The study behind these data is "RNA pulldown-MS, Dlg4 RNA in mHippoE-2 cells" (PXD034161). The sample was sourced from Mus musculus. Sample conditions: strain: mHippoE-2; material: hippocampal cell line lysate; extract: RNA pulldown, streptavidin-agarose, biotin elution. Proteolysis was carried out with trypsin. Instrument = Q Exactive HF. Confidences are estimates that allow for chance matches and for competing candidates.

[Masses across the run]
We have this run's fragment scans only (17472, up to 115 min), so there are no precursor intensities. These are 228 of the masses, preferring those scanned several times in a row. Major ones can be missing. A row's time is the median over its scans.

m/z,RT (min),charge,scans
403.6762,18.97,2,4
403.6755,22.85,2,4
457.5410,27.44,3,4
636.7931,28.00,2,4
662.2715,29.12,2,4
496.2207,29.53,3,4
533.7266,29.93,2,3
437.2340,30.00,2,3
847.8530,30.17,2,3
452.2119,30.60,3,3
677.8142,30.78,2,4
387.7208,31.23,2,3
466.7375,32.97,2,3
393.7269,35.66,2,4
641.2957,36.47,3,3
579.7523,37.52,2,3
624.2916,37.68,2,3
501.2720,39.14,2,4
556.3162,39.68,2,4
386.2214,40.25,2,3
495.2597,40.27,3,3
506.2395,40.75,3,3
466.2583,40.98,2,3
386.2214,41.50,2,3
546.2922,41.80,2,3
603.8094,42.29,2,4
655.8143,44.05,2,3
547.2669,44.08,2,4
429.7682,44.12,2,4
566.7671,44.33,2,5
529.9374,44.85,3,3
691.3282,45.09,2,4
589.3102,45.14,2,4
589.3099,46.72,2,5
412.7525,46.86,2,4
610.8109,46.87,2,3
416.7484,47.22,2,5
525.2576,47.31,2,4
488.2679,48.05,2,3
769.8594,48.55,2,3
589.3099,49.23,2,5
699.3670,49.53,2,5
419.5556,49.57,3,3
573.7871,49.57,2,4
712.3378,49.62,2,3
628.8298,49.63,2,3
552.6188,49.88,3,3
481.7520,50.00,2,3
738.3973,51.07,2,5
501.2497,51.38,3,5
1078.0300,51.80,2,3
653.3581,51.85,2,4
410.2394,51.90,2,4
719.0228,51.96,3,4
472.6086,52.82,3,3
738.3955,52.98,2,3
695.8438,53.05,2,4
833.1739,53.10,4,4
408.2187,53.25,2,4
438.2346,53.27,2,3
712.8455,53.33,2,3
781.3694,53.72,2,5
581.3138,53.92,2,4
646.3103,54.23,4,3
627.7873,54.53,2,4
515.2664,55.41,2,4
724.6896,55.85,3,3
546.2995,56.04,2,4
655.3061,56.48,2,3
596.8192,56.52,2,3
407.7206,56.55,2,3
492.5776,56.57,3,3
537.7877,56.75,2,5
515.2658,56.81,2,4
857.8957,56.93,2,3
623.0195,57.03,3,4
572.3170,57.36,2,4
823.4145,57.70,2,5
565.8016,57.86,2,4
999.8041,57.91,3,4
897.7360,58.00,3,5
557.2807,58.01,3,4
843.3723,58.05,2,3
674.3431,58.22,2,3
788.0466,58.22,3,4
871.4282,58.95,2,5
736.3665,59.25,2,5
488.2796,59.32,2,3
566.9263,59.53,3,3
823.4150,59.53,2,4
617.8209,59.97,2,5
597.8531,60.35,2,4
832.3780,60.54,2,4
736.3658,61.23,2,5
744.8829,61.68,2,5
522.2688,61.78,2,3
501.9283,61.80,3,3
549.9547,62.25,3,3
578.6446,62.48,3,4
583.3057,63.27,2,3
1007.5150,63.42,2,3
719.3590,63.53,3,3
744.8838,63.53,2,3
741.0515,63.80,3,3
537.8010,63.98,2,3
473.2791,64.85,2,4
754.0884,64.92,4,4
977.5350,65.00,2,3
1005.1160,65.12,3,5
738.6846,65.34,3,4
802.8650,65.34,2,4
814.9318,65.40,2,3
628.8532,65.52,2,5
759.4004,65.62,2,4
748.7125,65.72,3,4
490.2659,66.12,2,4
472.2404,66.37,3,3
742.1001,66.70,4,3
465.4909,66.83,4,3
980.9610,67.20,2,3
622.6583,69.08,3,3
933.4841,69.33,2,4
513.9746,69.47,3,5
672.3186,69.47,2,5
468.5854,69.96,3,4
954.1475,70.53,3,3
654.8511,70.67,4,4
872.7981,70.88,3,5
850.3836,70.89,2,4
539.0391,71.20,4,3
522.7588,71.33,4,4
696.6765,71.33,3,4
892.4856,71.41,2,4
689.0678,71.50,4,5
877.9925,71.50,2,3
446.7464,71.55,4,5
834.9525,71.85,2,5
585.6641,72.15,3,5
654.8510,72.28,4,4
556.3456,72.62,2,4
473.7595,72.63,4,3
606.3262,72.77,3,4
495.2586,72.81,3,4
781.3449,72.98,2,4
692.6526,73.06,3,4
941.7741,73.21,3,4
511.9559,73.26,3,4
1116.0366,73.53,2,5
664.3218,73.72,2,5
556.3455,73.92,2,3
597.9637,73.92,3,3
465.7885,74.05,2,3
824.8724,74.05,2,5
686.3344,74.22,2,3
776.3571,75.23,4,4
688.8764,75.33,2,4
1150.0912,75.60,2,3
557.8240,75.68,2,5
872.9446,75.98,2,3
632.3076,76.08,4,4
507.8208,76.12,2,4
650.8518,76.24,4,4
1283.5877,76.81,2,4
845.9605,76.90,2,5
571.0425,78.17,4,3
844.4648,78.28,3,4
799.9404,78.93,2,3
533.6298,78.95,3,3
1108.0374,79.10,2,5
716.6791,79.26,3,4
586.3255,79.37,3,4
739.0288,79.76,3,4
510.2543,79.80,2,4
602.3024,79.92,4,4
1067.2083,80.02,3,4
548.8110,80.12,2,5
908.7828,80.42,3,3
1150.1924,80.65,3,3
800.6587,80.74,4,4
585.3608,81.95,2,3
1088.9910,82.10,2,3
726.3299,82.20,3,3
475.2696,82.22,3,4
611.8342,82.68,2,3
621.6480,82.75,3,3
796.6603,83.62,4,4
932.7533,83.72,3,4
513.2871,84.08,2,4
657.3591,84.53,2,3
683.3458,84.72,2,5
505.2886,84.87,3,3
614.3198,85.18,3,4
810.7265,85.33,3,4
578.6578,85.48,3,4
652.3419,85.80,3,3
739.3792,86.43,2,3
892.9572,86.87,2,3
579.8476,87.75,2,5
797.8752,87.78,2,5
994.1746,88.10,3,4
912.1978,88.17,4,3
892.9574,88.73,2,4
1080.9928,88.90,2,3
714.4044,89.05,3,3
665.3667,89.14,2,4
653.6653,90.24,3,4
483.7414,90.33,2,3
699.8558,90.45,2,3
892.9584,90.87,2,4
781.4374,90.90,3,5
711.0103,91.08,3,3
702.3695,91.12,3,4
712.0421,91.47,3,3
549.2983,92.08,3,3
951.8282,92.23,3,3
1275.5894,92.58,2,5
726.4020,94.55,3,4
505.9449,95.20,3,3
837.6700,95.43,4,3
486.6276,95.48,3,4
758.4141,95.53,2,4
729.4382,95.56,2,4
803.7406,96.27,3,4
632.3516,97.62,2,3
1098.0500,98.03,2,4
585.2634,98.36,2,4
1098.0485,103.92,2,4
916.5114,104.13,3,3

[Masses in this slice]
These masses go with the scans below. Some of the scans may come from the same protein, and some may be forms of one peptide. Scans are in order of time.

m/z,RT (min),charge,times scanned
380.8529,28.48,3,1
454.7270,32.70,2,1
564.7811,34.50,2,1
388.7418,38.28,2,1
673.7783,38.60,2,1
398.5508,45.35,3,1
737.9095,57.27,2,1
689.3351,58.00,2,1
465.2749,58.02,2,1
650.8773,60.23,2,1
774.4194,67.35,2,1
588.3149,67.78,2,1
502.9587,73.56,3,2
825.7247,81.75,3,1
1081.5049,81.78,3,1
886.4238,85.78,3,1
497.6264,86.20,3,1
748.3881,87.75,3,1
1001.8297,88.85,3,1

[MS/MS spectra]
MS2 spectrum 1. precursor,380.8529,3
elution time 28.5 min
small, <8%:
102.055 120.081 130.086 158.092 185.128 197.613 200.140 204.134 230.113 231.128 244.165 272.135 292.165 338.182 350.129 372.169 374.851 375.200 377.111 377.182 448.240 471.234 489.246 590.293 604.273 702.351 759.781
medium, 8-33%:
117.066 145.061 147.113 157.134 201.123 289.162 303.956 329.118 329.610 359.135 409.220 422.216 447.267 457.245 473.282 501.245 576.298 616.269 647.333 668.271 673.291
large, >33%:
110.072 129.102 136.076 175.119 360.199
Candidates, best first:
1) YKM(ox)GGDIANR [confident]
Source protein: Proliferation-associated protein 2G4 (Pa2g4, P50580)
Matched peaks: 136.076 imm Y, 158.092 y1-NH3, 175.119 y1, 272.135 y2-NH3, 289.162 y2, 292.165 b2, 360.199 y3, 374.851 prec-H2O^3+, 375.200 b3-CH4SO, 377.111 int. M(ox)GGD, 457.245 y9-CH4SO^2+, 473.282 y4, 489.246 y9^2+, 604.273 b6-CH4SO, 668.271 b6, 702.351 y7

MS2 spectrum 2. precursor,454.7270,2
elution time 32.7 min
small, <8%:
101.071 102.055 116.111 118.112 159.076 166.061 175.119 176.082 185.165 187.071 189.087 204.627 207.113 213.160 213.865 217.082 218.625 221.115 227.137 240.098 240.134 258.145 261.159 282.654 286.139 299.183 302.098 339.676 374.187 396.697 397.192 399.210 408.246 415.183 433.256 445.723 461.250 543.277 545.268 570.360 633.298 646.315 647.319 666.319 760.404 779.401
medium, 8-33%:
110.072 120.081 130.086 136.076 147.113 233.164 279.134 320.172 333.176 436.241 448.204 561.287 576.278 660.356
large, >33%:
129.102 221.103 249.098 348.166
Candidates, best first:
1) (pyro)-QHVIDGEK [confident]
Source protein: Proliferation-associated protein 2G4 (Pa2g4, P50580)
Matched peaks: 101.071 imm Q, 102.055 imm E, 110.072 imm H, 129.102 y1-H2O, 130.086 y1-NH3, 147.113 y1, 159.076 int. GE-CO, 185.165 int. VI-CO, 187.071 int. GE, 213.160 int. VI, 221.103 a2, 249.098 b2, 258.145 y2-H2O, 286.139 int. IDG, 302.098 int. DGE, 320.172 a3, 333.176 y3, 348.166 b3, 399.210 y7^2+, 415.183 int. IDGE, 433.256 a4, 445.723 prec-H2O^2+, 448.204 y4, 461.250 b4, 543.277 y5-H2O, 561.287 y5, 576.278 b5, 633.298 b6, 660.356 y6, 779.401 y7-H2O

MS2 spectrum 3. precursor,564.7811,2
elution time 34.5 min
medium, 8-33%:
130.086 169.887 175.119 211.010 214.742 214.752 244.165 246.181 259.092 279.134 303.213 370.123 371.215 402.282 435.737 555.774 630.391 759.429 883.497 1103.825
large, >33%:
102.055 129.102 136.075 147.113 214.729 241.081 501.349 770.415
Candidates, best first:
1) (pyro)-QEEEEVVRK [confident]
Source protein: YTH domain-containing family protein 1 (Ythdf1, P59326)
Matched peaks: 102.055 imm E, 129.102 y1-H2O, 130.086 y1-NH3, 147.113 y1, 241.081 b2, 303.213 y2, 370.123 b3, 371.215 y6-H2O^2+, 402.282 y3, 435.737 y7-H2O^2+, 501.349 y4, 555.774 prec-H2O^2+, 630.391 y5, 759.429 y6

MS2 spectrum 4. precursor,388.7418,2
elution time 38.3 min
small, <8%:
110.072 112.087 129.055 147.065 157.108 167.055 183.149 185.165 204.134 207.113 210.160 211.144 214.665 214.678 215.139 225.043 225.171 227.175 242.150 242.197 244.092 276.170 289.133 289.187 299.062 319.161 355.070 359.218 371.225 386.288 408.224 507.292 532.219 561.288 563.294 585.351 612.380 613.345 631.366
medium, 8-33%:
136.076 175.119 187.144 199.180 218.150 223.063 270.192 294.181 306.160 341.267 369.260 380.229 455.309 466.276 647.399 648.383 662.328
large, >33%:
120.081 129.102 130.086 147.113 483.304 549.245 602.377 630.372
Candidates, best first: unknown

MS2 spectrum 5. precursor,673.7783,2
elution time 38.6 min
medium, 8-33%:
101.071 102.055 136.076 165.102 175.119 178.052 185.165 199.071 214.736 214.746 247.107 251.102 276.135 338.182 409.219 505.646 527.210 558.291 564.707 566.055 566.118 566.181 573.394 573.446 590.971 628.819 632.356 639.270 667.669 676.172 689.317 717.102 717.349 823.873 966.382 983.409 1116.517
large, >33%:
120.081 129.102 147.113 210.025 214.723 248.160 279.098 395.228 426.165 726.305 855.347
Candidates, best first:
1) ESFQESDDAYR [confident]
Source protein: Terminal uridylyltransferase 7 (Tut7, Q5BLK4)
Matched peaks: 101.071 imm Q, 102.055 a1, 120.081 imm F, 136.076 imm Y, 175.119 y1, 199.071 b2-H2O, 338.182 y2, 409.219 y3, 639.270 y5, 726.305 y6, 855.347 y7, 966.382 y8-NH3, 983.409 y8

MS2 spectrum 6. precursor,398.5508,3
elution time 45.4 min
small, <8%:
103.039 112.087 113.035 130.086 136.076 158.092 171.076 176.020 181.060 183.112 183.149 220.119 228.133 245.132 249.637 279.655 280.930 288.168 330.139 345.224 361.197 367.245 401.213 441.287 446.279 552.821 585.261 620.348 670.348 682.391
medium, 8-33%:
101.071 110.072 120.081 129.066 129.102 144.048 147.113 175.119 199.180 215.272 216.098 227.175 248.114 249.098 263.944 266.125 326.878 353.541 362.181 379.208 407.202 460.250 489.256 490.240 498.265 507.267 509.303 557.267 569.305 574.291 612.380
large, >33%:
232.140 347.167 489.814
Candidates, best first:
1) QHIQINLN(deam)GR [confident]
Source protein: RNA N(6)-adenosine-methyltransferase METTL16 (Mettl16, Q9CQG2)
Matched peaks: 101.071 a1, 110.072 imm H, 112.087 imm R-NH3, 158.092 y1-NH3, 175.119 y1, 228.133 int. IN, 232.140 y2, 245.132 b4-H2O^2+, 248.114 b2-H2O, 249.098 b2-NH3, 266.125 b2, 330.139 y3-NH3, 347.167 y3, 361.197 b3-H2O, 362.181 b3-NH3, 379.208 b3, 460.250 y4, 489.256 b4-H2O, 490.240 b4-NH3, 507.267 b4, 557.267 y5-NH3, 574.291 y5, 620.348 b5, 670.348 y6-NH3

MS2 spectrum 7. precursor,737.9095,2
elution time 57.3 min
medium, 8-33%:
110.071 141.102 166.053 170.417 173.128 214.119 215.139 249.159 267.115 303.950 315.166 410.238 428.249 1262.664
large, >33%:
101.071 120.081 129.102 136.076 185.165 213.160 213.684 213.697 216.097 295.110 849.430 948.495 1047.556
Candidates, best first:
1) LVSQVVELSSQASK [probable]
Source protein: HAUS augmin-like complex subunit 8 (Haus8, Q99L00)
Matched peaks: 101.071 imm Q, 129.102 y1-H2O, 185.165 a2, 213.160 b2, 315.166 int. VSQ, 410.238 b4-H2O, 428.249 b4, 849.430 y8, 948.495 y9, 1047.556 y10, 1262.664 y12

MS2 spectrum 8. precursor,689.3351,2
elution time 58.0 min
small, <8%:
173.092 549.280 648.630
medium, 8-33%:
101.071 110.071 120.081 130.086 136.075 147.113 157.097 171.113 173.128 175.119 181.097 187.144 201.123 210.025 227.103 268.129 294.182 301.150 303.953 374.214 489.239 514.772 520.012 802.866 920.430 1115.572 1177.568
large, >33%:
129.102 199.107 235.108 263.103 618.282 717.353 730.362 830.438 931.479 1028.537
Candidates, best first:
1) DFSPTIVEDQAR [confident]
Source protein: Terminal uridylyltransferase 7 (Tut7, Q5BLK4)
Matched peaks: 101.071 imm Q, 120.081 imm F, 171.113 int. PT-CO, 175.119 y1, 181.097 int. PT-H2O, 199.107 int. PT, 235.108 a2, 263.103 b2, 374.214 y3, 489.239 y4, 514.772 y9^2+, 549.280 y10-H2O^2+, 618.282 y5, 717.353 y6, 830.438 y7, 931.479 y8, 1028.537 y9, 1115.572 y10

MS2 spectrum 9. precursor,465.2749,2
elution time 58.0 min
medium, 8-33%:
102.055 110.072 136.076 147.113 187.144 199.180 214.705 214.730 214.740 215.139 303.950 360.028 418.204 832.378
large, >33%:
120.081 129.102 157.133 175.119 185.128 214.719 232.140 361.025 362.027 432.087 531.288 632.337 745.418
Candidates, best first:
1) ALLTLADGR [confident]
Source protein: Annexin A3 (Anxa3, O35639)
Matched peaks: 157.133 a2, 175.119 y1, 185.128 b2, 232.140 y2, 418.204 y4, 531.288 y5, 632.337 y6, 745.418 y7

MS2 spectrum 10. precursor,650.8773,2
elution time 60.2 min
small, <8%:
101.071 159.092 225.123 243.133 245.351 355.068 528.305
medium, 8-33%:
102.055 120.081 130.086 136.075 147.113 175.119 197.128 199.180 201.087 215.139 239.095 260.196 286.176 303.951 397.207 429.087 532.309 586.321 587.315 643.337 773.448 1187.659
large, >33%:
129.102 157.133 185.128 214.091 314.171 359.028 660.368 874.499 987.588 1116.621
Candidates, best first:
1) IAELTLQNSAIK [confident]
Source protein: Spindle and centriole-associated protein 1 (Spice1, Q8C804)
Matched peaks: 101.071 imm Q, 102.055 imm E, 129.102 y1-H2O, 130.086 y1-NH3, 147.113 y1, 157.133 a2, 185.128 b2, 197.128 int. LT-H2O, 201.087 int. AE, 215.139 int. LT, 225.123 int. EL-H2O, 243.133 int. EL, 260.196 y2, 286.176 a3, 314.171 b3, 528.305 b5, 532.309 y5, 643.337 y6-NH3, 660.368 y6, 773.448 y7, 874.499 y8, 987.588 y9, 1116.621 y10, 1187.659 y11

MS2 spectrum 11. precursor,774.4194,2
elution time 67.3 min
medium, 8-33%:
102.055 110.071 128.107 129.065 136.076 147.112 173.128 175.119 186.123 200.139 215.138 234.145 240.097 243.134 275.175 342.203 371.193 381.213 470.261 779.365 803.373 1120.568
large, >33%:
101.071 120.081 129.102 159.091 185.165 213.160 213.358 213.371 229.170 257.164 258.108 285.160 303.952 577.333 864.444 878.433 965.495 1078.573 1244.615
Candidates, best first:
1) VLEQLTGQ(deam)TPVFSK [probable]
Source protein: Large ribosomal subunit protein uL5 (Rpl11, Q9CXW4)
Matched peaks: 101.071 imm Q, 102.055 imm E, 120.081 imm F, 129.102 y1-H2O, 147.112 y1, 185.165 a2, 213.160 b2, 234.145 y2, 342.203 b3, 371.193 int. LEQ, 381.213 y3, 470.261 b4, 577.333 y5, 864.444 y8, 965.495 y9, 1078.573 y10

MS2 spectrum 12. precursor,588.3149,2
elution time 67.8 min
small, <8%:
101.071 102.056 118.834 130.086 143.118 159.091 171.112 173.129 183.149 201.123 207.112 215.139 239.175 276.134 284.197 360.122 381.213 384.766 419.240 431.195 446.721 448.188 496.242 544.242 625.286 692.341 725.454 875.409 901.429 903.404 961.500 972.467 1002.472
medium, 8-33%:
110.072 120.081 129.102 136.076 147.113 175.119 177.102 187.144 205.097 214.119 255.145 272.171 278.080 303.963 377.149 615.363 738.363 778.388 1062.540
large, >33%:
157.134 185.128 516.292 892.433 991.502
Candidates, best first:
1) LAVNRC(cam)DTVK [confident]
Source protein: Zinc finger CCCH domain-containing protein 11A (Zc3h11a, Q6NZF1)
Matched peaks: 129.102 y1-H2O, 130.086 y1-NH3, 143.118 int. AV-CO, 147.113 y1, 157.134 a2, 171.112 int. AV, 173.129 int. TV-CO, 185.128 b2, 201.123 int. TV, 214.119 int. VN, 284.197 b3, 381.213 b4-NH3, 446.721 y7^2+, 778.388 y6, 875.409 y7-NH3, 892.433 y7, 991.502 y8, 1062.540 y9

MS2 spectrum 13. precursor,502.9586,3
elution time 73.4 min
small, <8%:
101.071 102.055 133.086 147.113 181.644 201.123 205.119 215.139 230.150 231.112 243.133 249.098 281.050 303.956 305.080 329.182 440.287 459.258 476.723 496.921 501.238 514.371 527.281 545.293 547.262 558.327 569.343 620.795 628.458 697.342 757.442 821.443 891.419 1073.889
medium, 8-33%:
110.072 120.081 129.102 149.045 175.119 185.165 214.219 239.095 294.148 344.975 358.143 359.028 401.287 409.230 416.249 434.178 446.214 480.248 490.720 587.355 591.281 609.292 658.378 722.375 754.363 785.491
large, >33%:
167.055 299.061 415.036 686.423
Candidates, best first:
1) KPITFVVLESVM(ox)K [confident]
Source protein: RNA N(6)-adenosine-methyltransferase METTL16 (Mettl16, Q9CQG2)
Matched peaks: 102.055 imm E, 120.081 imm F, 129.102 y1-H2O, 147.113 y1, 230.150 y2-CH4SO, 294.148 y2, 416.249 y4-CH4SO, 440.287 b4, 459.258 int. PITF, 480.248 y4, 545.293 y5-CH4SO, 558.327 int. PITFV, 569.343 b5-H2O, 587.355 b5, 591.281 y5-H2O, 609.292 y5, 658.378 y6-CH4SO, 686.423 b6, 722.375 y6, 757.442 y7-CH4SO, 785.491 b7, 821.443 y7

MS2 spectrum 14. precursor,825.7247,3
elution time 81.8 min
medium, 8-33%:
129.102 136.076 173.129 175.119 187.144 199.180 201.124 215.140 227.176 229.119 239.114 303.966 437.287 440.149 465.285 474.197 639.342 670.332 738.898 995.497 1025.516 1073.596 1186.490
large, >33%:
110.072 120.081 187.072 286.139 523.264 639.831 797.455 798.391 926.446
Candidates, best first:
1) DAVFDGSSC(cam)ISPTIVQQFGYQR [probable]
Source protein: RAF proto-oncogene serine/threonine-protein kinase (Raf1, Q99N57)
Matched peaks: 120.081 imm F, 136.076 imm Y, 173.129 int. IS-CO, 175.119 y1, 187.072 b2, 187.144 int. TI-CO, 201.124 int. IS, 215.140 int. TI, 286.139 b3, 523.264 y4, 670.332 y5, 798.391 y6, 926.446 y7, 1025.516 y8

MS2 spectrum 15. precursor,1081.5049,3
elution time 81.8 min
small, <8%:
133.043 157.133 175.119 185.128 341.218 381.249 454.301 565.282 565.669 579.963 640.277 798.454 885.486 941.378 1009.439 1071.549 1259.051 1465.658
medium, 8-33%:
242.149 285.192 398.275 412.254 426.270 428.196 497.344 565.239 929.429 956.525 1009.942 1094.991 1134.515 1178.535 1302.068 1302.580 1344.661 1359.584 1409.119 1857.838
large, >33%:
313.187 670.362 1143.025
Candidates, best first:
1) ALGALVDSC(cam)APGLC(cam)PDWDSWDASKPVNNAR [confident]
Source protein: Filamin-A (Flna, Q8BTM8)
Matched peaks: 133.043 imm C(cam), 157.133 a2, 175.119 y1, 185.128 b2, 242.149 b3, 285.192 a4, 313.187 b4, 341.218 int. GALV, 398.275 a5, 412.254 int. SKPV, 426.270 b5, 428.196 int. PGLC(cam), 640.277 int. PGLC(cam)PD, 670.362 y6, 798.454 y7, 885.486 y8, 929.429 y16^2+, 956.525 y9, 1009.439 y17^2+, 1009.942 y17^2+ isotope, 1071.549 y10, 1134.515 y20-NH3^2+, 1143.025 y20^2+, 1178.535 y21^2+, 1302.068 y23^2+, 1302.580 y23^2+ isotope, 1344.661 y12, 1359.584 y24^2+, 1409.119 y25^2+, 1465.658 y26^2+, 1857.838 y16

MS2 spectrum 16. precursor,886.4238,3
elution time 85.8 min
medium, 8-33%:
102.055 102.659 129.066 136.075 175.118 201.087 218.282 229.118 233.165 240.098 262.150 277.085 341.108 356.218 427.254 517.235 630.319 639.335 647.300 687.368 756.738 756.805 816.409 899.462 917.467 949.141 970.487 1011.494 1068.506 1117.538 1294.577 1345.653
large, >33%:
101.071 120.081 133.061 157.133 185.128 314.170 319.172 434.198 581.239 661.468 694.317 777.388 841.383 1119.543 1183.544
Candidates, best first: unknown

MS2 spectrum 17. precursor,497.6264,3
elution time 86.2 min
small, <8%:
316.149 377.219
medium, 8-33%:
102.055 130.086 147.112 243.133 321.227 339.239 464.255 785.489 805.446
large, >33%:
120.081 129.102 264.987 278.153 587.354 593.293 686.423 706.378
Relative to scan 13, the neutral mass is about 16.00 Da lighter. Shared peaks include that scan's b5, b6, b7 and y1. Shifted by that mass: scan 13's y2 to 278.153, y4 to 464.255, y5 to 593.293, y6 to 706.378, y7 to 805.446.
Candidates, best first:
1) KPITFVVLESVMK [confident]
Source protein: RNA N(6)-adenosine-methyltransferase METTL16 (Mettl16, Q9CQG2)
Matched peaks: 102.055 imm E, 120.081 imm F, 129.102 y1-H2O, 130.086 y1-NH3, 147.112 y1, 243.133 int. LE, 278.153 y2, 316.149 int. ESV, 321.227 b3-H2O, 339.239 b3, 377.219 y3, 464.255 y4, 587.354 b5, 593.293 y5, 686.423 b6, 706.378 y6, 785.489 b7, 805.446 y7

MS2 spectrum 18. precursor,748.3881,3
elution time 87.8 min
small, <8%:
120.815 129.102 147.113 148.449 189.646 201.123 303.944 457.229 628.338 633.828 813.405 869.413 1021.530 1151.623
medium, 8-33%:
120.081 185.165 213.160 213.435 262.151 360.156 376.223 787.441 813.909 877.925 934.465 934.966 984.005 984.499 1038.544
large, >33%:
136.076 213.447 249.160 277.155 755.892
Candidates, best first:
1) YIVIEDPFDLNHNLGAGLSR [confident]
Source protein: Terminal uridylyltransferase 7 (Tut7, Q5BLK4)
Matched peaks: 120.081 imm F, 136.076 imm Y, 185.165 int. IV-CO, 201.123 int. LS, 213.160 int. IV, 249.160 a2, 262.151 y2, 277.155 b2, 360.156 int. DPF, 376.223 b3, 457.229 int. VIED, 633.828 y12^2+, 755.892 y14^2+, 787.441 y8, 813.405 y15^2+, 813.909 y15^2+ isotope, 869.413 y16-NH3^2+, 877.925 y16^2+, 934.465 y17^2+, 934.966 b17^2+, 984.005 y18^2+, 984.499 y18^2+ isotope, 1038.544 y10, 1151.623 y11

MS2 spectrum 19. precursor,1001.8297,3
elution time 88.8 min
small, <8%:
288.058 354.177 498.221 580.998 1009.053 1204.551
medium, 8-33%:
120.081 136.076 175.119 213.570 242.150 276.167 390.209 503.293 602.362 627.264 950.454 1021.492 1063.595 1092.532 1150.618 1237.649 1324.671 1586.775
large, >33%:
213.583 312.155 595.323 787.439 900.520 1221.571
Candidates, best first:
1) IQAGPQPEEAAEPVDFSSSYLGQVLNTR [confident]
Source protein: Spindle and centriole-associated protein 1 (Spice1, Q8C804)
Matched peaks: 120.081 imm F, 136.076 imm Y, 175.119 y1, 242.150 b2, 276.167 y2, 312.155 int. PVD, 354.177 int. QAGP, 390.209 y3, 498.221 int. PEEAA, 503.293 y4, 595.323 b6, 602.362 y5, 627.264 int. PEEAAE, 787.439 y7, 900.520 y8, 950.454 b9, 1021.492 b10, 1063.595 y9, 1092.532 b11, 1150.618 y10, 1204.551 b12-NH3, 1221.571 b12, 1237.649 y11, 1324.671 y12, 1586.775 y14

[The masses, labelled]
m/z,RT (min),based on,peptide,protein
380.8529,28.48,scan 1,YKM(ox)GGDIANR,Pa2g4
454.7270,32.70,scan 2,(pyro)-QHVIDGEK,Pa2g4
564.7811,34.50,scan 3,(pyro)-QEEEEVVRK,Ythdf1
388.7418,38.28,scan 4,not assigned,-
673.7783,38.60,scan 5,ESFQESDDAYR,Tut7
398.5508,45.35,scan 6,QHIQINLN(deam)GR,Mettl16
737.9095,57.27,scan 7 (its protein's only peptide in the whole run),LVSQVVELSSQASK,Haus8 (rests on one peptide)
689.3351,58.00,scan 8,DFSPTIVEDQAR,Tut7
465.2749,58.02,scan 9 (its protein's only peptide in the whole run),ALLTLADGR,Anxa3 (rests on one peptide)
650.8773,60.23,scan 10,IAELTLQNSAIK,Spice1
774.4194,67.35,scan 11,VLEQLTGQ(deam)TPVFSK,Rpl11
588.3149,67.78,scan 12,LAVNRC(cam)DTVK,Zc3h11a
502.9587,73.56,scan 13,KPITFVVLESVM(ox)K,Mettl16
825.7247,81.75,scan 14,DAVFDGSSC(cam)ISPTIVQQFGYQR,Raf1
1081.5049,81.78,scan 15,ALGALVDSC(cam)APGLC(cam)PDWDSWDASKPVNNAR,Flna
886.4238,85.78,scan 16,not assigned,-
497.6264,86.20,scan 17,KPITFVVLESVMK,Mettl16
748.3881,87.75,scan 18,YIVIEDPFDLNHNLGAGLSR,Tut7
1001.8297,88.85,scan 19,IQAGPQPEEAAEPVDFSSSYLGQVLNTR,Spice1

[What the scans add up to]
- Scans 1 and 2: 2 peptides of Proliferation-associated protein 2G4 (Pa2g4, P50580). These scans cover residues 21-30 and 192-199 of its 394 residues.
- Scans 5, 8 and 18: 3 peptides of Terminal uridylyltransferase 7 (Tut7, Q5BLK4). These scans cover residues 131-141, 1007-1018 and 1271-1290 of its 1491 residues.
- Scans 6, 13 and 17: 2 peptides of RNA N(6)-adenosine-methyltransferase METTL16 (Mettl16, Q9CQG2). These scans cover residues 32-41 and 310-322 of its 553 residues.
- Scans 10 and 19: 2 peptides of Spindle and centriole-associated protein 1 (Spice1, Q8C804). These scans cover residues 263-290 and 676-687 of its 860 residues.